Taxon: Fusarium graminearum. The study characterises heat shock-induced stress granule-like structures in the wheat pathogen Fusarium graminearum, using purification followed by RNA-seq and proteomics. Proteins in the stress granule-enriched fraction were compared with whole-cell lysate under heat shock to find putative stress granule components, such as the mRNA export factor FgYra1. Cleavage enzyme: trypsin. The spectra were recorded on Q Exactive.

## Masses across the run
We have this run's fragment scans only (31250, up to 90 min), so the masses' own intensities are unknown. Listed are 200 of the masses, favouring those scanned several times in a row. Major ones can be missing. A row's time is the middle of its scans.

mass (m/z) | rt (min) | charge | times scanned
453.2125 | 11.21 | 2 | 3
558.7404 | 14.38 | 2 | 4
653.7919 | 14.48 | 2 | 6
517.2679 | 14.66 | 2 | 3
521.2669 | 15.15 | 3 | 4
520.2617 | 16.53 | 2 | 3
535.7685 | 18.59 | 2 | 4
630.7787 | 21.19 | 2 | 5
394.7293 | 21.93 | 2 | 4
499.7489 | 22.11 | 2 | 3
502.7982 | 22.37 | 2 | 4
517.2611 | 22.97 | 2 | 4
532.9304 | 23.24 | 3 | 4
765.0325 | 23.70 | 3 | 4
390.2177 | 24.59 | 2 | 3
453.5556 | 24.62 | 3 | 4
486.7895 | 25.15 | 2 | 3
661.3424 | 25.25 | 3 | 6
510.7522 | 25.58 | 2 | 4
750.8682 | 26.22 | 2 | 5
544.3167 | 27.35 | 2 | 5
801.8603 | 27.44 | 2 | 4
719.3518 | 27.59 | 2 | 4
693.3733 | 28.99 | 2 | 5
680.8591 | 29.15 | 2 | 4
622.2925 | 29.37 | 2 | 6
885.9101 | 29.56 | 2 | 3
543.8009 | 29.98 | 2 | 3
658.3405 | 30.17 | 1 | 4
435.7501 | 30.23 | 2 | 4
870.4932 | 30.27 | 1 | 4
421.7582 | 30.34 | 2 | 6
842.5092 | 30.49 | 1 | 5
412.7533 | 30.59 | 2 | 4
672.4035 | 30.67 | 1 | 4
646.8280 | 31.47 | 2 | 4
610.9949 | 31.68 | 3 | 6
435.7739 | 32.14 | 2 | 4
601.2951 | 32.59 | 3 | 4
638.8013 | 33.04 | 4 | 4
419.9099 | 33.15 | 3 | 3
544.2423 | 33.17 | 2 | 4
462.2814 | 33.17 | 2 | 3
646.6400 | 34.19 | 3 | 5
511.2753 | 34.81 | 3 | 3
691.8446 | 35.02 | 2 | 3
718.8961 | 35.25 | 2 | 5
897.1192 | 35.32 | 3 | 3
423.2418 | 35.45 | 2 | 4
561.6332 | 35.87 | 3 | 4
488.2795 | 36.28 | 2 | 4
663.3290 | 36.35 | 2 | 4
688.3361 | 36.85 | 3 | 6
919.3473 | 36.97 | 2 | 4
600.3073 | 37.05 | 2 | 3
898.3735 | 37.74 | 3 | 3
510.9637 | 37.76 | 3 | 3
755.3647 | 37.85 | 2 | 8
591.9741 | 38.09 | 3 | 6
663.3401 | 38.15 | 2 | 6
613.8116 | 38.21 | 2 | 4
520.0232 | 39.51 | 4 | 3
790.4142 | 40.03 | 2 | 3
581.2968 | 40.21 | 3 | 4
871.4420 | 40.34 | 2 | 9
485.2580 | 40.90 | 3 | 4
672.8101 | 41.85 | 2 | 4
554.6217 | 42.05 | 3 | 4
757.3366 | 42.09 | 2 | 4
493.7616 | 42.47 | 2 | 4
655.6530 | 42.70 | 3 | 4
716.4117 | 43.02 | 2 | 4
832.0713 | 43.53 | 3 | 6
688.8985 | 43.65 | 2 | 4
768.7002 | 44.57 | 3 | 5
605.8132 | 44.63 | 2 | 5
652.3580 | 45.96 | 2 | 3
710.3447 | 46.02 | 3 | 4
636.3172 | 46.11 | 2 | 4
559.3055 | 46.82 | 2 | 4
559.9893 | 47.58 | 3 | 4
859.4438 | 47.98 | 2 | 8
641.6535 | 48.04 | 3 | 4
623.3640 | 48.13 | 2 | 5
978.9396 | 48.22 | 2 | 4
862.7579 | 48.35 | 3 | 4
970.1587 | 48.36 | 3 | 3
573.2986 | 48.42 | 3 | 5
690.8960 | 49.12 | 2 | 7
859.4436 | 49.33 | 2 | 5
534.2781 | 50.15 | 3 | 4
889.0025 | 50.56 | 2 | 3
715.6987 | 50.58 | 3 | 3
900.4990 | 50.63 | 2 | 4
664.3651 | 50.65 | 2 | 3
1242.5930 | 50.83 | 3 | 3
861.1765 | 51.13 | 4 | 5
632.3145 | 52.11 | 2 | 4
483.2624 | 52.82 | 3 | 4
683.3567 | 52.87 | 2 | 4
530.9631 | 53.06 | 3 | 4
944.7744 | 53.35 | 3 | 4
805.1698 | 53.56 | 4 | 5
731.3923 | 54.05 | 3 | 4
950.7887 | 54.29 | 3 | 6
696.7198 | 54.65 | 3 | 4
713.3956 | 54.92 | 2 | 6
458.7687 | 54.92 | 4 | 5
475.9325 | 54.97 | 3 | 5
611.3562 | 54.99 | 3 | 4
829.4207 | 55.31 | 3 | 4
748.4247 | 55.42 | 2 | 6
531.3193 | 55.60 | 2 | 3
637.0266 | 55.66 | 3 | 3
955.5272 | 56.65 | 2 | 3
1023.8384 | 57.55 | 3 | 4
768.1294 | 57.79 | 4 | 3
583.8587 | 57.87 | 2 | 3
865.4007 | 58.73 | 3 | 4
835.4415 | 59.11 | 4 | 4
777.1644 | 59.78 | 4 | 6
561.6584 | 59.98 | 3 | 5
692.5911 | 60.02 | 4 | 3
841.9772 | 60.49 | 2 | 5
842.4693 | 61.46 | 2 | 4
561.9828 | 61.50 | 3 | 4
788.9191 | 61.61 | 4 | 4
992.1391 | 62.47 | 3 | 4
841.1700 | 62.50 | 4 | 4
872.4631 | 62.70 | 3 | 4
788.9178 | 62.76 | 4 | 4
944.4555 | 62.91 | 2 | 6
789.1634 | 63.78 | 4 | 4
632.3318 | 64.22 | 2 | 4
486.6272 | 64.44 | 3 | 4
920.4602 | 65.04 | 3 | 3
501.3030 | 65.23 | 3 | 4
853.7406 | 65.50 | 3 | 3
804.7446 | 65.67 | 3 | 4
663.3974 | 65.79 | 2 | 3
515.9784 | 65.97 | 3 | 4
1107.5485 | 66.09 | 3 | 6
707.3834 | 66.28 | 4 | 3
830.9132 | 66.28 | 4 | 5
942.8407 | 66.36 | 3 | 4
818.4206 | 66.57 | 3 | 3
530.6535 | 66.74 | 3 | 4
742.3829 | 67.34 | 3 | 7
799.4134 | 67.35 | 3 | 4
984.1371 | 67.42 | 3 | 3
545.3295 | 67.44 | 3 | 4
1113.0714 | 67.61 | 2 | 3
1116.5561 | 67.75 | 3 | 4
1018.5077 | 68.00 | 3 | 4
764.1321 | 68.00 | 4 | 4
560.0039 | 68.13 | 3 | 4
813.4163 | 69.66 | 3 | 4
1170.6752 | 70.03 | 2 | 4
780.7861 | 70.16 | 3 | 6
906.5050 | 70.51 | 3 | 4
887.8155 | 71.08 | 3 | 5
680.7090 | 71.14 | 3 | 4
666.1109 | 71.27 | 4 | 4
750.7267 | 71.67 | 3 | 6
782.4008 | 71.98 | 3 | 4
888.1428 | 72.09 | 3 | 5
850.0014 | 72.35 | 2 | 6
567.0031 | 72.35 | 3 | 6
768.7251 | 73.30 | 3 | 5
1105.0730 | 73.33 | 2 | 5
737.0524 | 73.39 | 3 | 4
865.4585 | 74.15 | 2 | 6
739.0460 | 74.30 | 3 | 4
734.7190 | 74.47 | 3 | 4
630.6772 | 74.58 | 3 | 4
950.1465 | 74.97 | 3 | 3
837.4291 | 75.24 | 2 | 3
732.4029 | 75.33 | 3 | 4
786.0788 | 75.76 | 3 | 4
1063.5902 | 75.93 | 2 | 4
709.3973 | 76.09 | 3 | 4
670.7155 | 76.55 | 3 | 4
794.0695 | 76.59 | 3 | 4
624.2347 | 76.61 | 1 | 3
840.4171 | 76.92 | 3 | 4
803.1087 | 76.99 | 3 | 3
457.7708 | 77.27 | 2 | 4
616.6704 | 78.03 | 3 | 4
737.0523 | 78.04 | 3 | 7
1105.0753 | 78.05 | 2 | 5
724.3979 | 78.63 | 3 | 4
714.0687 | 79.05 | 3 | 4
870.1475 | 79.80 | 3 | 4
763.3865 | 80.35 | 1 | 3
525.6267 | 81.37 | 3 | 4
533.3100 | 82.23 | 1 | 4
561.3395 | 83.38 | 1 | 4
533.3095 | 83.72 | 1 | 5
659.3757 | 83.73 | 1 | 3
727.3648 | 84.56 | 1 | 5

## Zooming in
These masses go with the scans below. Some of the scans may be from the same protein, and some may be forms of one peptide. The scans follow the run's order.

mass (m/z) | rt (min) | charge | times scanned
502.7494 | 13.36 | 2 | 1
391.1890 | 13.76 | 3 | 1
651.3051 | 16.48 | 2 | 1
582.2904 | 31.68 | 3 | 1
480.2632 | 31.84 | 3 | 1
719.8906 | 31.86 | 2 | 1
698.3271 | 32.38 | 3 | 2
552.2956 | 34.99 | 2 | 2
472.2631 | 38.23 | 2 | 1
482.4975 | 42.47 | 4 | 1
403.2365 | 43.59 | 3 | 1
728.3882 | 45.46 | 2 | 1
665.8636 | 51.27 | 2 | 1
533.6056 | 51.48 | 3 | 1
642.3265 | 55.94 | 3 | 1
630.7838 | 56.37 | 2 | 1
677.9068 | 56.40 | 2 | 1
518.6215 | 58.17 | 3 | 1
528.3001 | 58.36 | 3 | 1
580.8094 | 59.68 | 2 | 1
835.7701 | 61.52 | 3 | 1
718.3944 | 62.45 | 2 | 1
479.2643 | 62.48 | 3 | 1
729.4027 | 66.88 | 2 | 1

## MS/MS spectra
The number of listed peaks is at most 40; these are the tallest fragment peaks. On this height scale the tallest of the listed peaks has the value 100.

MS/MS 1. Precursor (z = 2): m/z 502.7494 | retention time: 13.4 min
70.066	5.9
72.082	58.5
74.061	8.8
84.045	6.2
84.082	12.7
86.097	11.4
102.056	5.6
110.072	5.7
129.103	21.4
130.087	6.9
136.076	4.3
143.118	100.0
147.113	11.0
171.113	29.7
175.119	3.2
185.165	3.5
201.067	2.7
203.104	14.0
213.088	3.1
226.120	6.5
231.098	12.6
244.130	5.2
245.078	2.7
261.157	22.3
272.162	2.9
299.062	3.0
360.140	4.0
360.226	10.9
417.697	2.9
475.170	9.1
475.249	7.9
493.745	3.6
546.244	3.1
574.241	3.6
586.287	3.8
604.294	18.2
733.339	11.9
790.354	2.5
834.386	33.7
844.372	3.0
Sequences that fit:
1. AVTEEDVNK	high, 99%
Source protein: F-box domain-containing protein (FUG_LOCUS89450, A0A2H3GKZ0, Gibberella zeae)
Peaks accounted for:
a(2): 143.12
imm. V: 72.08
y(7): 834.39
b(2): 171.11
y(2): 261.16
y(1)-H2O: 129.10
y(5): 604.29
internal TE-CO: 203.10
imm. K-NH3: 84.08
internal TE: 231.10
y(6): 733.34
y(1): 147.11
y(3): 360.23
internal TEED: 475.17
imm. T: 74.06
y(4): 475.25
y(1)-NH3: 130.09
imm. E-H2O: 84.05
imm. E: 102.06
y(2)-NH3: 244.13
internal TEE: 360.14
y(5)-H2O: 586.29
parent-H2O^2+: 493.75
internal TE-H2O: 213.09
b(3): 272.16
y(7)^2+: 417.70
internal ED: 245.08

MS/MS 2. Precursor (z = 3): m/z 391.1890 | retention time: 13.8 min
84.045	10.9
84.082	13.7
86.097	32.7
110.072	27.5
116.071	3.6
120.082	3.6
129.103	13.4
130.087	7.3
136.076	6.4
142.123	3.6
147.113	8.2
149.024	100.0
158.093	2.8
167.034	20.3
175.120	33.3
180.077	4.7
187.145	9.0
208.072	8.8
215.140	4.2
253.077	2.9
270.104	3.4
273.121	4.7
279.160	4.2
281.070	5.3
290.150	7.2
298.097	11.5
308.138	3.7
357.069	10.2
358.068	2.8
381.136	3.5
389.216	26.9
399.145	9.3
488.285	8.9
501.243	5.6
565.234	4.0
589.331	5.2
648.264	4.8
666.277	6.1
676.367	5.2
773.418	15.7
Sequences that fit:
1. TC[+57.0215]HPSTVVDR	high, 99%
Source protein: N-acetyltransferase domain-containing protein (FUG_LOCUS89334, A0A2H3HST8, Gibberella zeae)
Peaks accounted for:
y(1): 175.12
imm. H: 110.07
y(3): 389.22
y(7): 773.42
b(3): 399.15
y(4): 488.29
y(2): 290.15
y(6): 676.37
y(5): 589.33
y(2)-NH3: 273.12
b(3)-H2O: 381.14
y(1)-NH3: 158.09

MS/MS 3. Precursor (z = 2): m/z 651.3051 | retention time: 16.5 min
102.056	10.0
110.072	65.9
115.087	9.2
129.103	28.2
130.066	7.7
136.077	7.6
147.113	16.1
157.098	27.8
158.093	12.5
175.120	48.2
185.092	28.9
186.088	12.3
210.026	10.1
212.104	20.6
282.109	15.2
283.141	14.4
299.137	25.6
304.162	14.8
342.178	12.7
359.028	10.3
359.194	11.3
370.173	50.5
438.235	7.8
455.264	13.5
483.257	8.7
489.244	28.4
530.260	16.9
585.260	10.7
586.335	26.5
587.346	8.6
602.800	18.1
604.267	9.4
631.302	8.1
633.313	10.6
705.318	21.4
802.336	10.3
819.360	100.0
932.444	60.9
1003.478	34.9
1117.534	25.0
Sequences that fit:
1. SPNAINTDNAER	high, 99%
Source protein: Ubiquitin homeostasis protein lub1 (FUG_LOCUS220958, A0A4E9E069, Gibberella zeae)
Peaks accounted for:
y(7): 819.36
y(8): 932.44
b(4): 370.17
y(1): 175.12
y(9): 1003.48
b(2): 185.09
y(4): 489.24
a(2): 157.10
b(3): 299.14
y(10): 1117.53
y(6): 705.32
internal PN: 212.10
b(3)-NH3: 282.11
y(2): 304.16
internal PNA: 283.14
a(5): 455.26
a(4): 342.18
y(1)-NH3: 158.09
internal NA: 186.09
y(7)-NH3: 802.34
imm. E: 102.06
y(5): 604.27
b(5): 483.26

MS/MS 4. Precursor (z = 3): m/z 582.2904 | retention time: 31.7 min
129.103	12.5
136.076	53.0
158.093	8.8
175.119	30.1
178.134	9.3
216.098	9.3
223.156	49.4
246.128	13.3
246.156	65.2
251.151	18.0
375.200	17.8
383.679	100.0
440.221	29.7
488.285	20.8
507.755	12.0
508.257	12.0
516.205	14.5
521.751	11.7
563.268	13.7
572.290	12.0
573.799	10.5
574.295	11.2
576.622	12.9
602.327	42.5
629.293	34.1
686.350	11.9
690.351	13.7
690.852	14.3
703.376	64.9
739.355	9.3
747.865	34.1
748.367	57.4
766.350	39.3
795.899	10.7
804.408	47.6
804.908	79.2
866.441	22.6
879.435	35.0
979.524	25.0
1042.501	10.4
Sequences that fit:
1. HIDREDLYTNLEAR	high, 99%
Source protein: Globin-sensor domain-containing protein (MDCFG202_LOCUS185322, A0A2H3GZQ6, Gibberella zeae)
Peaks accounted for:
b(6)^2+: 383.68
y(13)^2+ 13C: 804.91
y(2): 246.16
y(6): 703.38
y(12)^2+ 13C: 748.37
imm. Y: 136.08
a(2): 223.16
y(13)^2+: 804.41
y(5): 602.33
b(6): 766.35
b(7): 879.44
b(10)^2+: 629.29
y(12)^2+: 747.87
y(1): 175.12
b(7)^2+: 440.22
y(8): 979.52
y(7): 866.44
y(4): 488.29
b(2): 251.15
y(3): 375.20
internal DRED: 516.21
y(11)^2+ 13C: 690.85
b(9)-H2O^2+: 563.27
y(11)^2+: 690.35
parent-NH3^3+: 576.62
y(6)-NH3: 686.35
b(8)^2+: 521.75
y(13)-NH3^2+: 795.90
b(8): 1042.50
internal TN: 216.10
y(12)-NH3^2+: 739.36
y(1)-NH3: 158.09

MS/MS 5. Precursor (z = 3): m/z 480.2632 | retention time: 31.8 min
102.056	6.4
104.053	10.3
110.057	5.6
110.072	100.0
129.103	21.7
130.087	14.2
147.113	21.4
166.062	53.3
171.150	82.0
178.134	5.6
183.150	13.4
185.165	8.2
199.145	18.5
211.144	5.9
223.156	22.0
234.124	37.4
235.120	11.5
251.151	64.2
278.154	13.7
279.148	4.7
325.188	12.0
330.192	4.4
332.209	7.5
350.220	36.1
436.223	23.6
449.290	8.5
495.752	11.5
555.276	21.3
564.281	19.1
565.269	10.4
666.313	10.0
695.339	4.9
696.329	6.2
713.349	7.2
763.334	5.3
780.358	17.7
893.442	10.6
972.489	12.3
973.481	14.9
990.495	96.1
Sequences that fit:
1. VVIHPLNTESAMK	high, 99%
Source protein: Large ribosomal subunit protein uL23 N-terminal domain-containing protein (FUG_LOCUS477654, A0A2H3HCM2, Gibberella zeae)
Peaks accounted for:
imm. H: 110.07
y(9): 990.50
a(2): 171.15
internal IH: 251.15
internal VIH: 350.22
y(4): 436.22
internal IH-CO: 223.16
y(1)-H2O: 129.10
y(1): 147.11
y(10)-H2O^2+: 555.28
y(10)^2+: 564.28
b(2): 199.15
y(7): 780.36
y(1)-NH3: 130.09
y(2): 278.15
internal PL-CO: 183.15
y(9)-H2O: 972.49
internal PLN: 325.19
internal HP: 235.12
y(9)^2+: 495.75
y(8): 893.44
y(5): 565.27
imm. M: 104.05
y(6): 666.31
b(4): 449.29
imm. E: 102.06
internal PL: 211.14
y(7)-NH3: 763.33

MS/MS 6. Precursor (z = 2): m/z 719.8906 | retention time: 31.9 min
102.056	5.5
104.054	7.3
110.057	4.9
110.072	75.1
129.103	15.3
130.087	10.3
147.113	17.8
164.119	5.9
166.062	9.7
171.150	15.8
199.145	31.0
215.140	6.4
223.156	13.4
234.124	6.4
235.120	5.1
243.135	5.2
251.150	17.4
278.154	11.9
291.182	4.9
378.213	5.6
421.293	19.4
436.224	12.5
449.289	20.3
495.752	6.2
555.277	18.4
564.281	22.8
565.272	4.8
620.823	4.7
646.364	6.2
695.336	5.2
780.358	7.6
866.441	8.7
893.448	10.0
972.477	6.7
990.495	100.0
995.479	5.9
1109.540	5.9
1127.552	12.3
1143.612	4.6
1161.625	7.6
Same neutral mass as scan 5, in a different charge state and at about the same time. The peaks in common include that scan's y(2), y(4), y(5), y(7), y(8), y(9), y(9)^2+ and y(10)^2+.
Sequences that fit:
1. VVIHPLNTESAMK	high, 99%
Source protein: Large ribosomal subunit protein uL23 N-terminal domain-containing protein (FUG_LOCUS477654, A0A2H3HCM2, Gibberella zeae)
Peaks accounted for:
y(9): 990.50
imm. H: 110.07
b(2): 199.15
y(10)^2+: 564.28
b(4): 449.29
a(4): 421.29
y(10)-H2O^2+: 555.28
y(1): 147.11
internal IH: 251.15
a(2): 171.15
y(1)-H2O: 129.10
internal IH-CO: 223.16
y(4): 436.22
y(10): 1127.55
y(2): 278.15
y(1)-NH3: 130.09
y(8): 893.45
y(7): 780.36
b(11): 1161.63
imm. M: 104.05
y(9)-H2O: 972.48
y(9)^2+: 495.75
y(10)-H2O: 1109.54
imm. E: 102.06
internal HP: 235.12
y(5): 565.27
y(11)^2+: 620.82
b(11)-H2O: 1143.61

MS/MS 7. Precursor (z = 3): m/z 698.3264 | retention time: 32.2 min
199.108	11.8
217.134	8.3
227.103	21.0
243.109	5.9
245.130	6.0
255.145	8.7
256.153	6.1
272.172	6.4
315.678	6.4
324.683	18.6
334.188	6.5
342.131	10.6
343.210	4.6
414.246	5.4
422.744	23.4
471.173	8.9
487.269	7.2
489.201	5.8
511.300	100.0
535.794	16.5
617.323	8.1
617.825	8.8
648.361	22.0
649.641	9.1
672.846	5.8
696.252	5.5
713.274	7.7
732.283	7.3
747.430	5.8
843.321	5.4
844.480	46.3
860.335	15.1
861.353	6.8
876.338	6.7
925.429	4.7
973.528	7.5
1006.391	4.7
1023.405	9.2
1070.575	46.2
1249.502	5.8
Sequences that fit:
1. FPEDENQYPEPVHPAAPR	high, 99%
Source protein: Deoxyribose-phosphate aldolase (FUG_LOCUS392035, A0A2H3G4H6, Gibberella zeae)
Peaks accounted for:
y(5): 511.30
y(8): 844.48
y(10): 1070.58
y(8)^2+: 422.74
y(6): 648.36
internal PE: 227.10
y(6)^2+: 324.68
y(10)^2+: 535.79
b(7): 860.34
internal PE-CO: 199.11
internal PED: 342.13
b(8): 1023.41
internal PEDE: 471.17
y(11)^2+ 13C: 617.83
y(2)-NH3: 255.15
a(2): 217.13
y(11)^2+: 617.32
internal PEDENQ: 713.27
y(9): 973.53
b(6): 732.28
y(9)^2+: 487.27
internal PVH: 334.19
y(2): 272.17
y(5)^2+: 256.15
b(2): 245.13
internal NQ: 243.11
b(10): 1249.50
b(4): 489.20
y(12)-NH3^2+: 672.85
y(7): 747.43
y(4): 414.25
b(7)-NH3: 843.32
b(8)-NH3: 1006.39
y(3): 343.21

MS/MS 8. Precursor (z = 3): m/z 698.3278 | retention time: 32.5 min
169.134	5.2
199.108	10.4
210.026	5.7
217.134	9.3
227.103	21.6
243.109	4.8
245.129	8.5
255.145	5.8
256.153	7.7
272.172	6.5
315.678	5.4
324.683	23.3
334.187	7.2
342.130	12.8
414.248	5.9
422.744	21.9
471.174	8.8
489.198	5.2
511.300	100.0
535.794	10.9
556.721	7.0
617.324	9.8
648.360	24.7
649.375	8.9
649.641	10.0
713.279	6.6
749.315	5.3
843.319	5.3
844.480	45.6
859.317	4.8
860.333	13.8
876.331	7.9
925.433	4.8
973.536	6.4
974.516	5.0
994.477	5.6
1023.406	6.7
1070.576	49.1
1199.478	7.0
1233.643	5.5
Same precursor as scan 7 and at about the same time. Recurring here: scan 7's y(5)^2+, y(6), y(6)^2+, y(8), y(8)^2+, y(10), y(10)^2+ and y(11)^2+.
Sequences that fit:
1. FPEDENQYPEPVHPAAPR	high, 99%
Source protein: Deoxyribose-phosphate aldolase (FUG_LOCUS392035, A0A2H3G4H6, Gibberella zeae)
Peaks accounted for:
y(5): 511.30
y(10): 1070.58
y(8): 844.48
y(6): 648.36
y(6)^2+: 324.68
y(8)^2+: 422.74
internal PE: 227.10
internal PED: 342.13
y(10)^2+: 535.79
internal PE-CO: 199.11
y(11)^2+: 617.32
a(2): 217.13
internal PEDE: 471.17
b(2): 245.13
y(5)^2+: 256.15
internal PVH: 334.19
b(8): 1023.41
internal PEDENQ: 713.28
y(2): 272.17
y(4): 414.25
y(2)-NH3: 255.15
y(11): 1233.64
b(7)-NH3: 843.32
b(4): 489.20
internal NQ: 243.11

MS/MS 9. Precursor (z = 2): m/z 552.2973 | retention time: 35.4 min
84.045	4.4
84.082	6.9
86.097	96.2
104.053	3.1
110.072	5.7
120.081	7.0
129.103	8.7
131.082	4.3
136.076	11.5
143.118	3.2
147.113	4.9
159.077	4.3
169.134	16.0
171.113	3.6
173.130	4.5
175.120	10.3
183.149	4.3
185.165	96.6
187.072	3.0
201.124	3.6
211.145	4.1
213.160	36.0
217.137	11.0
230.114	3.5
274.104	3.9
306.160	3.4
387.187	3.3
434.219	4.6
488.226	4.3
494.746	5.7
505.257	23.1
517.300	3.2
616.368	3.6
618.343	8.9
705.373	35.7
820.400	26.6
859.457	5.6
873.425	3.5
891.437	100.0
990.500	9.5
Sequences that fit:
1. LVADSIAQMR	high, 99%
Source protein: N-acetyltransferase domain-containing protein (FUG_LOCUS89334, A0A2H3HST8, Gibberella zeae)
Peaks accounted for:
y(8): 891.44
a(2): 185.17
imm. L/I: 86.10
b(2): 213.16
y(6): 705.37
y(7): 820.40
y(4): 505.26
y(1): 175.12
y(9): 990.50
y(5): 618.34
y(3): 434.22
internal SI-CO: 173.13
imm. Q-NH3: 84.05
internal AD-CO: 159.08
y(4)-NH3: 488.23
internal ADS: 274.10
internal VA: 171.11
internal SI: 201.12
y(8)-H2O: 873.43
y(2): 306.16
internal ADSI: 387.19
internal VA-CO: 143.12
imm. M: 104.05
internal AD: 187.07

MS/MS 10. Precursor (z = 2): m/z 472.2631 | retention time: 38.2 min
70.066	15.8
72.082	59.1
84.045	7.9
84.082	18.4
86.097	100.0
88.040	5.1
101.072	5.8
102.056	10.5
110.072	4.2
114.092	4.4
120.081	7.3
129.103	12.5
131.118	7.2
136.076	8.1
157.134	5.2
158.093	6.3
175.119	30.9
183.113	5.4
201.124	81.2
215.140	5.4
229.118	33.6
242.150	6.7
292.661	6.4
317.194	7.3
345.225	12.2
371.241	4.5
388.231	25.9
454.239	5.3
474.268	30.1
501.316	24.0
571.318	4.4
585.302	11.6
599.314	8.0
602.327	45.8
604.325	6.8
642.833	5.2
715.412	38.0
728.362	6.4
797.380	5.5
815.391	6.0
Sequences that fit:
1. DLLQEAVR	high, 99%
Source protein: N-acetyltransferase domain-containing protein (FUG_LOCUS89334, A0A2H3HST8, Gibberella zeae)
Peaks accounted for:
imm. L/I: 86.10
a(2): 201.12
imm. V: 72.08
y(5): 602.33
y(6): 715.41
b(2): 229.12
y(1): 175.12
y(4): 474.27
y(3): 345.23
y(5)-NH3: 585.30
imm. E: 102.06
imm. E-H2O: 84.05
internal LQ: 242.15
y(5)-H2O^2+: 292.66
y(1)-NH3: 158.09
imm. Q: 101.07
a(1): 88.04

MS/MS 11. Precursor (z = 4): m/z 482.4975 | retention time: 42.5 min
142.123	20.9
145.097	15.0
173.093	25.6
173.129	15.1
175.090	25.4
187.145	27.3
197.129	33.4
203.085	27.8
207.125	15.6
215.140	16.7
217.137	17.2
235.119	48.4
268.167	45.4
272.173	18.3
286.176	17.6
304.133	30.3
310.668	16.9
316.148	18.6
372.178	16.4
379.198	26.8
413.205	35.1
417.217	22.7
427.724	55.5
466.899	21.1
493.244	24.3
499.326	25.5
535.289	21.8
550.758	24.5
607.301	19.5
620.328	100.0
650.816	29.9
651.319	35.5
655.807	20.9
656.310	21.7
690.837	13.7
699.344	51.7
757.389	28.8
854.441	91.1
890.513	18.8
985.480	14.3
Sequences that fit:
1. LTAMLPSLDMPHHPNPR	high, 99%
Source protein: Deoxyribose-phosphate aldolase (FUG_LOCUS392035, A0A2H3G4H6, Gibberella zeae)
Peaks accounted for:
y(5): 620.33
y(7): 854.44
y(7)^2+: 427.72
y(12)^2+: 699.34
internal PH: 235.12
b(3)-H2O: 268.17
y(11)^2+ 13C: 651.32
internal PSLD: 413.21
b(2)-H2O: 197.13
internal TAM: 304.13
y(11)^2+: 650.82
y(6): 757.39
internal AM: 203.09
a(2): 187.15
y(6)^2+: 379.20
internal TA: 173.09
internal AM-CO: 175.09
y(9)^2+: 550.76
y(8)^2+: 493.24
b(4): 417.22
y(10)^2+: 607.30
y(2): 272.17
b(3): 286.18
y(5)^2+: 310.67
b(2): 215.14
internal PHH: 372.18
internal PH-CO: 207.13
internal TA-CO: 145.10
y(8): 985.48

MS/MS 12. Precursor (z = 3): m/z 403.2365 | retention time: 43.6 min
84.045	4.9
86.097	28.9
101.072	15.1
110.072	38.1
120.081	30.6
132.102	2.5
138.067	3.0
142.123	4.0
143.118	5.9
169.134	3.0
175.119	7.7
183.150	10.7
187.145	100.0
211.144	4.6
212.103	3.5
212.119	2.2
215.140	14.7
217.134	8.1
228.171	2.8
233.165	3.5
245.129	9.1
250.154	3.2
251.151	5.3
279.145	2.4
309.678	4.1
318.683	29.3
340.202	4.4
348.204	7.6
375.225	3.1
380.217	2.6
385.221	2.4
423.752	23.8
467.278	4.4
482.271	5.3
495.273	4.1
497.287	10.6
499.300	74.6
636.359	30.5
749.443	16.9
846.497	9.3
Sequences that fit:
1. TLFPLHPNLR	high, 99%
Source protein: Deoxyribose-phosphate aldolase (FUG_LOCUS392035, A0A2H3G4H6, Gibberella zeae)
Peaks accounted for:
a(2): 187.15
y(4): 499.30
imm. H: 110.07
imm. F: 120.08
y(5): 636.36
y(5)^2+: 318.68
imm. L/I: 86.10
y(7)^2+: 423.75
y(6): 749.44
b(2): 215.14
internal PL-CO: 183.15
y(8)^2+: 497.29
y(7): 846.50
internal FP: 245.13
internal FP-CO: 217.13
y(1): 175.12
internal PLH: 348.20
internal LH: 251.15
y(4)-NH3: 482.27
internal PL: 211.14
internal FPLH: 495.27
internal PN: 212.10
y(4)^2+: 250.15
y(6)^2+: 375.23
y(3)-NH3: 385.22

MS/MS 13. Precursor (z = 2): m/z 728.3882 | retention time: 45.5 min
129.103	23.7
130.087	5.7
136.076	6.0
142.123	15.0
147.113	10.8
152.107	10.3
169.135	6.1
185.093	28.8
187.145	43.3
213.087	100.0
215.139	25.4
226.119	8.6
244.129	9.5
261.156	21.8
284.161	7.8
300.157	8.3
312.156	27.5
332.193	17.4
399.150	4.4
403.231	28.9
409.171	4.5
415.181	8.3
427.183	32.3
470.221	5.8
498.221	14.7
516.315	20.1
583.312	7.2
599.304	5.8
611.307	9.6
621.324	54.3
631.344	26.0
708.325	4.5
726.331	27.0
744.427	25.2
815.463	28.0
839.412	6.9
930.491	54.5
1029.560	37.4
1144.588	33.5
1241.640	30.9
Sequences that fit:
1. LTPDVDALDIAANK	high, 99%
Source protein: Large ribosomal subunit protein uL23 N-terminal domain-containing protein (FUG_LOCUS477654, A0A2H3HCM2, Gibberella zeae)
Peaks accounted for:
internal PD: 213.09
y(9): 930.49
y(12)^2+: 621.32
a(2): 187.15
y(10): 1029.56
y(11): 1144.59
internal PDVD: 427.18
y(12): 1241.64
y(4): 403.23
internal PD-CO: 185.09
y(8): 815.46
internal PDV: 312.16
y(6): 631.34
b(2): 215.14
y(7): 744.43
y(1)-H2O: 129.10
y(2): 261.16
y(5): 516.32
y(3): 332.19
internal PDVDA: 498.22
y(1): 147.11
internal PDVDAL: 611.31
y(2)-NH3: 244.13
internal DALD: 415.18
internal DAL: 300.16
y(1)-NH3: 130.09

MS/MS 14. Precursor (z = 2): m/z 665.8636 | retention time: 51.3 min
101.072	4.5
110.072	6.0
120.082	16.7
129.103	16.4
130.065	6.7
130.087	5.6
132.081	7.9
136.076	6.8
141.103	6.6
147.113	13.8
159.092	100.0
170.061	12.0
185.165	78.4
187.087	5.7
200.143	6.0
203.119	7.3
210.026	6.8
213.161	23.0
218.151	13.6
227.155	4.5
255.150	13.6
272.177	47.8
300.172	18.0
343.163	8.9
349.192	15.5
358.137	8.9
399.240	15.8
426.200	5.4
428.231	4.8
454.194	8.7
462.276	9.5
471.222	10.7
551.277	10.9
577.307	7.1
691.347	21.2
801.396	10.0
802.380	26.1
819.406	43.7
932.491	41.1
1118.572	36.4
Sequences that fit:
1. VIWIQNDLMAK	high, 99%
Source protein: Globin-sensor domain-containing protein (MDCFG202_LOCUS185322, A0A2H3GZQ6, Gibberella zeae)
Peaks accounted for:
imm. W: 159.09
a(2): 185.17
internal IW-CO: 272.18
y(7): 819.41
y(8): 932.49
y(9): 1118.57
y(7)-NH3: 802.38
b(2): 213.16
y(6): 691.35
internal IW: 300.17
y(1)-H2O: 129.10
b(3): 399.24
y(3): 349.19
y(1): 147.11
y(2): 218.15
y(9)-NH3^2+: 551.28
internal IQND: 471.22
y(7)-H2O: 801.40
y(4): 462.28
internal QND: 358.14
internal NDL: 343.16
y(5): 577.31
y(1)-NH3: 130.09
internal WIQ: 428.23
imm. Q: 101.07

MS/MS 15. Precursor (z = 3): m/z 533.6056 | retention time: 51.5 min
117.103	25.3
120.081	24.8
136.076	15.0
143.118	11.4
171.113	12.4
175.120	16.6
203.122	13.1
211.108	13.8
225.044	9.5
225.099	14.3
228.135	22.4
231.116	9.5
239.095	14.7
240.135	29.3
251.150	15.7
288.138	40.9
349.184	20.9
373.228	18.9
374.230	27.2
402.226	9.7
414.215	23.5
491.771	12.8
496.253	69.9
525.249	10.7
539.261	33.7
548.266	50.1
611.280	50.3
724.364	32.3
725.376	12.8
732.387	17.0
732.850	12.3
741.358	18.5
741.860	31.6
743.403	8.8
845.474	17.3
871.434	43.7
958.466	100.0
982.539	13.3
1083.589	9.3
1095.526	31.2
Sequences that fit:
1. VQYLHSFLDFSSR	high, 99%
Source protein: Globin-sensor domain-containing protein (MDCFG202_LOCUS185322, A0A2H3GZQ6, Gibberella zeae)
Peaks accounted for:
y(8): 958.47
y(4): 496.25
y(5): 611.28
y(9)^2+: 548.27
y(7): 871.43
y(9)-H2O^2+: 539.26
y(6): 724.36
y(12)-NH3^2+: 741.86
y(9): 1095.53
imm. F: 120.08
internal YLH: 414.22
b(2): 228.14
y(3): 349.18
y(12)-H2O^2+: 741.36
y(1): 175.12
internal LH: 251.15
imm. Y: 136.08
internal HS: 225.10
b(2)-NH3: 211.11

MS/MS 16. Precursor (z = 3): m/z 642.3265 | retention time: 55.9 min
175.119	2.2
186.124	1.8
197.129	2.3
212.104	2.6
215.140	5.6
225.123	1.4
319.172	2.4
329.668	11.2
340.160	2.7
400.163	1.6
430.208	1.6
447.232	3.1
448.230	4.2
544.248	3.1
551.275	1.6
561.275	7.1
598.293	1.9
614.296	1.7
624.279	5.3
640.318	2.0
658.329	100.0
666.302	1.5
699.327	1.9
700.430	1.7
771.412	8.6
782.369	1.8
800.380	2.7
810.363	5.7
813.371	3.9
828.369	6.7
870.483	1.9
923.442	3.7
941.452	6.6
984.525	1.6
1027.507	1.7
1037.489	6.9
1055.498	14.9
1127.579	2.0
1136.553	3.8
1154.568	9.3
Sequences that fit:
1. ELFDHWINVLPNQGSR	high, 99%
Source protein: Deoxyribose-phosphate aldolase (FUG_LOCUS392035, A0A2H3G4H6, Gibberella zeae)
Peaks accounted for:
y(6): 658.33
b(8): 1055.50
y(6)^2+: 329.67
b(9): 1154.57
y(7): 771.41
y(5): 561.28
b(8)-H2O: 1037.49
b(6): 828.37
b(7): 941.45
b(6)-H2O: 810.36
a(2): 215.14
b(5)-H2O: 624.28
b(9)-H2O: 1136.55
b(7)-H2O: 923.44
y(4): 447.23
y(5)-NH3: 544.25
internal PNQ: 340.16
a(6): 800.38
internal PN: 212.10
y(3): 319.17
y(1): 175.12
y(6)-H2O: 640.32
y(8): 870.48
a(8): 1027.51
y(4)-NH3: 430.21
internal HWIN: 551.28
internal FDH: 400.16
y(9): 984.53
b(2)-H2O: 225.12

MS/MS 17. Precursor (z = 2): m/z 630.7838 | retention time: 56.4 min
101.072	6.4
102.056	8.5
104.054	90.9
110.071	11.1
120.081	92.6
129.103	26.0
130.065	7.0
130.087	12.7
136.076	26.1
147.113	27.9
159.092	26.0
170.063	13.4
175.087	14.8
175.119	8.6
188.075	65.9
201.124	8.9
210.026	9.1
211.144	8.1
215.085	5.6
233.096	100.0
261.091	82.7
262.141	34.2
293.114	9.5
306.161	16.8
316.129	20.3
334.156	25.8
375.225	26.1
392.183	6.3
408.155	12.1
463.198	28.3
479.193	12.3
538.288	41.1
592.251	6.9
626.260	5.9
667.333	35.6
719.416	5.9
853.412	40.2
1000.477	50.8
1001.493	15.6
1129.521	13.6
Sequences that fit:
1. MEFWEYLDK	high, 99%
Source protein: Globin-sensor domain-containing protein (MDCFG202_LOCUS185322, A0A2H3GZQ6, Gibberella zeae)
Peaks accounted for:
a(2): 233.10
imm. F: 120.08
imm. M: 104.05
b(2): 261.09
y(7): 1000.48
y(4): 538.29
y(6): 853.41
y(5): 667.33
y(2): 262.14
internal EFW: 463.20
y(1): 147.11
imm. Y: 136.08
y(3): 375.23
y(1)-H2O: 129.10
imm. W: 159.09
internal FW: 334.16
internal WE: 316.13
internal FW-CO: 306.16
y(8): 1129.52
y(1)-NH3: 130.09
internal WEY: 479.19
internal EY: 293.11
imm. E: 102.06
internal YLD: 392.18
internal FWEY: 626.26

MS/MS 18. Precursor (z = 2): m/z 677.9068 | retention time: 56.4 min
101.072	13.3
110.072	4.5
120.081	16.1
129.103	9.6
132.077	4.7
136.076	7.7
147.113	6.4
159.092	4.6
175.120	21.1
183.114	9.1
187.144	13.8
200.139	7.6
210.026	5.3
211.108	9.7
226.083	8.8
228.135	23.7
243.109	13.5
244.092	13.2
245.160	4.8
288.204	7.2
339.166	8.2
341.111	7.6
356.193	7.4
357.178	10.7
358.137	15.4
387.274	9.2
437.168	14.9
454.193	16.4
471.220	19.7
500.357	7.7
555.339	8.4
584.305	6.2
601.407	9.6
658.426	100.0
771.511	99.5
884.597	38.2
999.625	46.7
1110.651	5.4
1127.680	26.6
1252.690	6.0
Sequences that fit:
1. LNQDIIGTLVLR	high, 99%
Source protein: N-acetyltransferase domain-containing protein (FUG_LOCUS89334, A0A2H3HST8, Gibberella zeae)
Peaks accounted for:
y(6): 658.43
y(7): 771.51
y(9): 999.63
y(8): 884.60
y(10): 1127.68
b(2): 228.14
y(1): 175.12
b(4): 471.22
b(4)-NH3: 454.19
internal NQD: 358.14
internal NQ: 243.11
imm. Q: 101.07
internal QD: 244.09
internal QDI: 357.18
b(2)-NH3: 211.11
y(5): 601.41
y(3): 387.27
y(10)-H2O^2+: 555.34
b(3)-NH3: 339.17
y(4): 500.36
a(2): 200.14
b(3): 356.19
y(2): 288.20
b(5): 584.31
y(10)-NH3: 1110.65

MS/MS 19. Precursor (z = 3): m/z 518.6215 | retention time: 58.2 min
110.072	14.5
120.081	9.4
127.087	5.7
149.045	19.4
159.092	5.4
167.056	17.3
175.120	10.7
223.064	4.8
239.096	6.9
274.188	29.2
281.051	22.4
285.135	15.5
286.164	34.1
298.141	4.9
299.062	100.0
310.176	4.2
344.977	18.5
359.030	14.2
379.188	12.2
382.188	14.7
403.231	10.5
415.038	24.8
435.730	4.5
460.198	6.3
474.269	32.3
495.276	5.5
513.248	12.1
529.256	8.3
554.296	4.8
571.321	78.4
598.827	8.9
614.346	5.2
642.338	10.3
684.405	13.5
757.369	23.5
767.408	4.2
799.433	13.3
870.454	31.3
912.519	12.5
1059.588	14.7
Sequences that fit:
1. IPFHFLDLPAEVR	high, 99%
Source protein: F-box domain-containing protein (FUG_LOCUS89450, A0A2H3GKZ0, Gibberella zeae)
Peaks accounted for:
y(5): 571.32
y(5)^2+: 286.16
y(4): 474.27
b(7): 870.45
y(2): 274.19
internal PFHFLD: 757.37
internal FH: 285.14
internal PFH: 382.19
y(9): 1059.59
imm. H: 110.07
y(6): 684.41
y(7): 799.43
y(8): 912.52
internal HFLD: 513.25
y(1): 175.12
y(3): 403.23
b(5): 642.34
imm. F: 120.08
y(10)^2+: 598.83
internal PFHF: 529.26
b(4): 495.28
a(5): 614.35
internal PAE: 298.14
y(5)-NH3: 554.30
b(7)^2+: 435.73

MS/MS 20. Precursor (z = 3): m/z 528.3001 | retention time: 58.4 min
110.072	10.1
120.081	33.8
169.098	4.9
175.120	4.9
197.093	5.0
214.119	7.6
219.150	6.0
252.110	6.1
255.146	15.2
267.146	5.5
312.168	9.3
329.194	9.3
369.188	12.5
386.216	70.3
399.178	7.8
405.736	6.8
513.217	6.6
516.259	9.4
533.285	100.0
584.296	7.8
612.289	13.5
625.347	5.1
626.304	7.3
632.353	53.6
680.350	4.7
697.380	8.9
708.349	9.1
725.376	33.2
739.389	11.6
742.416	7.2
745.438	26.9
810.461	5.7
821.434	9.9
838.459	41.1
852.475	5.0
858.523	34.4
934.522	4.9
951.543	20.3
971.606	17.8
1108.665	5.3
Sequences that fit:
1. VNFNHLLIVFGGPR	high, 99%
Source protein: Deoxyribose-phosphate aldolase (FUG_LOCUS392035, A0A2H3G4H6, Gibberella zeae)
Peaks accounted for:
y(5): 533.29
y(4): 386.22
y(6): 632.35
b(7): 838.46
y(8): 858.52
imm. F: 120.08
b(6): 725.38
y(7): 745.44
b(8): 951.54
y(9): 971.61
y(2)-NH3: 255.15
b(5): 612.29
y(4)-NH3: 369.19
imm. H: 110.07
b(7)-NH3: 821.43
y(5)-NH3: 516.26
y(3)-NH3: 312.17
y(3): 329.19
b(6)-NH3: 708.35
a(6): 697.38
internal FNH: 399.18
a(5): 584.30
b(2): 214.12
y(13)^2+: 742.42
internal NH: 252.11
a(7): 810.46
y(5)^2+: 267.15
y(10): 1108.67
b(2)-NH3: 197.09
y(1): 175.12
b(8)-NH3: 934.52

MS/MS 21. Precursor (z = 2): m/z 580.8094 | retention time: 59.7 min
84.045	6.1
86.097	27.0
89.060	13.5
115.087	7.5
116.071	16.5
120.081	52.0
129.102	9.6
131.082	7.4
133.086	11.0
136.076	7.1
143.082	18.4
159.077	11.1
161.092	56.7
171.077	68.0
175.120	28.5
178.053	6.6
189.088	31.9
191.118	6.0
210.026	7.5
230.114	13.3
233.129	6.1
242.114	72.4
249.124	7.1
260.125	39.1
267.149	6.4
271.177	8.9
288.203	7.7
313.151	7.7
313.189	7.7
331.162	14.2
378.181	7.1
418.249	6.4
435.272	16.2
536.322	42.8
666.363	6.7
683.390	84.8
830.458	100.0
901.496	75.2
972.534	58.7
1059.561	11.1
Sequences that fit:
1. TSAAFFTFLR	high, 99%
Source protein: N-acetyltransferase domain-containing protein (FUG_LOCUS89334, A0A2H3HST8, Gibberella zeae)
Peaks accounted for:
y(6): 830.46
y(5): 683.39
y(7): 901.50
b(3)-H2O: 242.11
b(2)-H2O: 171.08
y(8): 972.53
a(2): 161.09
imm. F: 120.08
y(4): 536.32
b(3): 260.13
b(2): 189.09
y(1): 175.12
imm. L/I: 86.10
internal AA: 143.08
y(3): 435.27
b(4): 331.16
internal SAA: 230.11
internal SA: 159.08
y(9): 1059.56
y(2)-NH3: 271.18
y(2): 288.20
b(4)-H2O: 313.15
internal AA-CO: 115.09
internal SA-CO: 131.08
internal FT: 249.12
y(5)-NH3: 666.36
y(3)-NH3: 418.25

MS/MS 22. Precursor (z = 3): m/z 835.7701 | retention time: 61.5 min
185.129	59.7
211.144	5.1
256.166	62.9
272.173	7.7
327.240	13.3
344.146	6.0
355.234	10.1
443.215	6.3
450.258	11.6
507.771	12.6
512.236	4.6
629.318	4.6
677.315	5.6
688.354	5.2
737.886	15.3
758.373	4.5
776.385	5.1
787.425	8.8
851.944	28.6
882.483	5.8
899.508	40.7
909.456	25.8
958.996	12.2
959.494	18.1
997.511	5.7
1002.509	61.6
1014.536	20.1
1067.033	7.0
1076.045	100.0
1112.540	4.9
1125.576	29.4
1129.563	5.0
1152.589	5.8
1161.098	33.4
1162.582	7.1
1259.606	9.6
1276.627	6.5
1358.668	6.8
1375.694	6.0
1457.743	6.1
Sequences that fit:
1. ALAVFSVDEVVVFDDSPVSTRPR	high, 99%
Source protein: Deoxyribose-phosphate aldolase (FUG_LOCUS392035, A0A2H3G4H6, Gibberella zeae)
Peaks accounted for:
y(19)^2+: 1076.05
b(3): 256.17
y(18)^2+: 1002.51
b(2): 185.13
y(8): 899.51
y(21)^2+: 1161.10
y(20)^2+: 1125.58
y(15)^2+: 851.94
y(16)^2+: 909.46
y(9): 1014.54
y(17)^2+ 13C: 959.49
y(13)^2+: 737.89
a(4): 327.24
y(9)^2+: 507.77
y(17)^2+: 959.00
y(8)^2+: 450.26
b(4): 355.23
y(11)-NH3: 1259.61
y(14)^2+: 787.43
y(2): 272.17
y(19)-H2O^2+: 1067.03
y(12)-NH3: 1358.67
y(11): 1276.63
internal VDEV: 443.22
y(13)-NH3: 1457.74
internal VDE: 344.15
y(12): 1375.69
y(21)-NH3^2+: 1152.59
y(8)-NH3: 882.48
y(9)-NH3: 997.51
y(12)^2+: 688.35
y(10): 1129.56
y(10)-NH3: 1112.54

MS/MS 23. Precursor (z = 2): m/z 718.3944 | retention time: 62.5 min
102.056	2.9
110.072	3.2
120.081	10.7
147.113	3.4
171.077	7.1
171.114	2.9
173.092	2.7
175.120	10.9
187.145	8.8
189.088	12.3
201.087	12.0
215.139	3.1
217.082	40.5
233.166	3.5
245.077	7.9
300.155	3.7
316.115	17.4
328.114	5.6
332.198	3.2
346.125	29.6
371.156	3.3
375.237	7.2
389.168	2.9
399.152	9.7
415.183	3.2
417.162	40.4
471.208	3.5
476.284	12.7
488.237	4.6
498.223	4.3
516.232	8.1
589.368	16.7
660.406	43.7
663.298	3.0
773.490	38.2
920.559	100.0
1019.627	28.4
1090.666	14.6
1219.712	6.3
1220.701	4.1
Sequences that fit:
1. TDEAVFIALTSLR	high, 99%
Source protein: Deoxyribose-phosphate aldolase (FUG_LOCUS392035, A0A2H3G4H6, Gibberella zeae)
Peaks accounted for:
y(8): 920.56
y(6): 660.41
b(2): 217.08
b(4): 417.16
y(7): 773.49
b(3): 346.13
y(9): 1019.63
internal DEA: 316.12
y(5): 589.37
y(10): 1090.67
y(4): 476.28
a(2): 189.09
internal EA: 201.09
y(1): 175.12
imm. F: 120.08
b(4)-H2O: 399.15
internal LT-CO: 187.15
b(5): 516.23
internal DE: 245.08
y(3): 375.24
y(11): 1219.71
b(3)-H2O: 328.11
a(5): 488.24
b(5)-H2O: 498.22
internal EAV: 300.16
internal FIA: 332.20
internal DEAV: 415.18
internal LT: 215.14
b(6): 663.30
internal AV: 171.11
imm. E: 102.06
a(4): 389.17
internal EA-CO: 173.09

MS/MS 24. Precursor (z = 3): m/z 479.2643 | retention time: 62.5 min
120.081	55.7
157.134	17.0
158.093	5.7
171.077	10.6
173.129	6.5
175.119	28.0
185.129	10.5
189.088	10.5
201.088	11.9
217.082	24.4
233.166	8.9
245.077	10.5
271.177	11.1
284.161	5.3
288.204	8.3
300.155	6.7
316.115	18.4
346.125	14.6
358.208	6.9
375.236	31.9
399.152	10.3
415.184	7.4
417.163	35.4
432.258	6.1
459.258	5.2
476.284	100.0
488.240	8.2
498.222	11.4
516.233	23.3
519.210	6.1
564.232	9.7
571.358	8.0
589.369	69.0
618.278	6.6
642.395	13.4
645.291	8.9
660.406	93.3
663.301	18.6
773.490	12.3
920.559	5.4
Same neutral mass as scan 23, in a different charge state and at about the same time. Shared peaks include that scan's b(6), y(1), y(3), y(4), y(5), y(6), y(7) and y(8).
Sequences that fit:
1. TDEAVFIALTSLR	high, 99%
Source protein: Deoxyribose-phosphate aldolase (FUG_LOCUS392035, A0A2H3G4H6, Gibberella zeae)
Peaks accounted for:
y(4): 476.28
y(6): 660.41
y(5): 589.37
imm. F: 120.08
b(4): 417.16
y(3): 375.24
y(1): 175.12
b(2): 217.08
b(5): 516.23
b(6): 663.30
internal DEA: 316.12
internal IA-CO: 157.13
b(3): 346.13
y(6)-H2O: 642.40
y(7): 773.49
internal EA: 201.09
b(5)-H2O: 498.22
y(2)-NH3: 271.18
internal DE: 245.08
a(2): 189.09
internal IA: 185.13
b(4)-H2O: 399.15
b(6)-H2O: 645.29
y(2): 288.20
a(5): 488.24
y(5)-H2O: 571.36
internal DEAV: 415.18
y(3)-NH3: 358.21
internal EAV: 300.16
y(1)-NH3: 158.09
y(8): 920.56
y(4)-NH3: 459.26

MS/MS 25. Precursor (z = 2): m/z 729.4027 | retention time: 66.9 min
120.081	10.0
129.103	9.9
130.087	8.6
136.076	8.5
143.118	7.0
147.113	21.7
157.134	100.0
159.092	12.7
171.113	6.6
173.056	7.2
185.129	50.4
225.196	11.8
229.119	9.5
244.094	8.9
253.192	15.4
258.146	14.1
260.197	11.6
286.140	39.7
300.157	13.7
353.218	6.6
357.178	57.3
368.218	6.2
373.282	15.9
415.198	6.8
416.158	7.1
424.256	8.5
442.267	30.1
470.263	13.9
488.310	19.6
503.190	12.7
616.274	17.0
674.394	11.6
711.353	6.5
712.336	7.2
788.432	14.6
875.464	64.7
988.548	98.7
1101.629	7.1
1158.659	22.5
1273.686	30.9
Sequences that fit:
1. ALDGILSNWDLLK	high, 99%
Source protein: N-acetyltransferase domain-containing protein (FUG_LOCUS89334, A0A2H3HST8, Gibberella zeae)
Peaks accounted for:
a(2): 157.13
y(8): 988.55
y(7): 875.46
b(4): 357.18
b(2): 185.13
internal LDG: 286.14
y(11): 1273.69
a(5): 442.27
y(10): 1158.66
y(1): 147.11
y(4): 488.31
y(3): 373.28
y(6): 788.43
b(5): 470.26
b(3): 300.16
imm. W: 159.09
internal SNWD: 503.19
y(2): 260.20
y(5): 674.39
y(1)-H2O: 129.10
internal LD: 229.12
y(1)-NH3: 130.09
internal DG: 173.06
y(9): 1101.63
internal NWD: 416.16
internal GI-CO: 143.12
internal WDL: 415.20
internal GI: 171.11

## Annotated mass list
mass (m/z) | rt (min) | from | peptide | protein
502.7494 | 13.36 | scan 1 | AVTEEDVNK | F-box domain-containing protein (A0A2H3GKZ0)
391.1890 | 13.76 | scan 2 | TC[+57.0215]HPSTVVDR | N-acetyltransferase domain-containing protein (A0A2H3HST8)
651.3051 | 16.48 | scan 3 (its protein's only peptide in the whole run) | SPNAINTDNAER | Ubiquitin homeostasis protein lub1 (A0A4E9E069) (rests on one peptide)
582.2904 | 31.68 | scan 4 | HIDREDLYTNLEAR | Globin-sensor domain-containing protein (A0A2H3GZQ6)
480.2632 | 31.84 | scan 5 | VVIHPLNTESAMK | Large ribosomal subunit protein uL23 N-terminal domain-containing protein (A0A2H3HCM2)
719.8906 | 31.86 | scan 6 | VVIHPLNTESAMK | Large ribosomal subunit protein uL23 N-terminal domain-containing protein (A0A2H3HCM2)
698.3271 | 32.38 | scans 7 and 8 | FPEDENQYPEPVHPAAPR | Deoxyribose-phosphate aldolase (A0A2H3G4H6)
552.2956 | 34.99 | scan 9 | LVADSIAQMR | N-acetyltransferase domain-containing protein (A0A2H3HST8)
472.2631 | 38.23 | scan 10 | DLLQEAVR | N-acetyltransferase domain-containing protein (A0A2H3HST8)
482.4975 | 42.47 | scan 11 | LTAMLPSLDMPHHPNPR | Deoxyribose-phosphate aldolase (A0A2H3G4H6)
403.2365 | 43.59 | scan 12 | TLFPLHPNLR | Deoxyribose-phosphate aldolase (A0A2H3G4H6)
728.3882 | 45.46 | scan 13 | LTPDVDALDIAANK | Large ribosomal subunit protein uL23 N-terminal domain-containing protein (A0A2H3HCM2)
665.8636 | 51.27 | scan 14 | VIWIQNDLMAK | Globin-sensor domain-containing protein (A0A2H3GZQ6)
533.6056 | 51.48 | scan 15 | VQYLHSFLDFSSR | Globin-sensor domain-containing protein (A0A2H3GZQ6)
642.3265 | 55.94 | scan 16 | ELFDHWINVLPNQGSR | Deoxyribose-phosphate aldolase (A0A2H3G4H6)
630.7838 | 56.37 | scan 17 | MEFWEYLDK | Globin-sensor domain-containing protein (A0A2H3GZQ6)
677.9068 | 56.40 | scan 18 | LNQDIIGTLVLR | N-acetyltransferase domain-containing protein (A0A2H3HST8)
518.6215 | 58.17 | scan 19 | IPFHFLDLPAEVR | F-box domain-containing protein (A0A2H3GKZ0)
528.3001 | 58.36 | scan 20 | VNFNHLLIVFGGPR | Deoxyribose-phosphate aldolase (A0A2H3G4H6)
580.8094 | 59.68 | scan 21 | TSAAFFTFLR | N-acetyltransferase domain-containing protein (A0A2H3HST8)
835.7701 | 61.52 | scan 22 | ALAVFSVDEVVVFDDSPVSTRPR | Deoxyribose-phosphate aldolase (A0A2H3G4H6)
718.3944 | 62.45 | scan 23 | TDEAVFIALTSLR | Deoxyribose-phosphate aldolase (A0A2H3G4H6)
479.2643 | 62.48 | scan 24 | TDEAVFIALTSLR | Deoxyribose-phosphate aldolase (A0A2H3G4H6)
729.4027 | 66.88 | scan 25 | ALDGILSNWDLLK | N-acetyltransferase domain-containing protein (A0A2H3HST8)

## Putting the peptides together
- Scans 1 and 19: 2 peptides of F-box domain-containing protein (FUG_LOCUS89450, A0A2H3GKZ0, Gibberella zeae). These scans cover residues 37-45 and 69-81 of its 312 residues.
- Scans 2, 9, 10, 18, 21 and 25: 6 peptides of N-acetyltransferase domain-containing protein (FUG_LOCUS89334, A0A2H3HST8, Gibberella zeae). These scans cover residues 22-31, 40-49, 119-128, 214-225, 266-273 and 316-328 of its 331 residues.
- Scans 4, 14, 15 and 17: 4 peptides of Globin-sensor domain-containing protein (MDCFG202_LOCUS185322, A0A2H3GZQ6, Gibberella zeae). These scans cover residues 8-34, 114-122 and 179-189 of its 263 residues.
- Scans 5, 6 and 13: 2 peptides of Large ribosomal subunit protein uL23 N-terminal domain-containing protein (FUG_LOCUS477654, A0A2H3HCM2, Gibberella zeae). These scans cover residues 70-82 and 134-147 of its 151 residues.
- Scans 7, 8, 11, 12, 16, 20, 22, 23 and 24: 7 peptides of Deoxyribose-phosphate aldolase (FUG_LOCUS392035, A0A2H3G4H6, Gibberella zeae). These scans cover residues 70-92, 125-151, 198-215, 268-281, 305-320 and 324-336 of its 342 residues.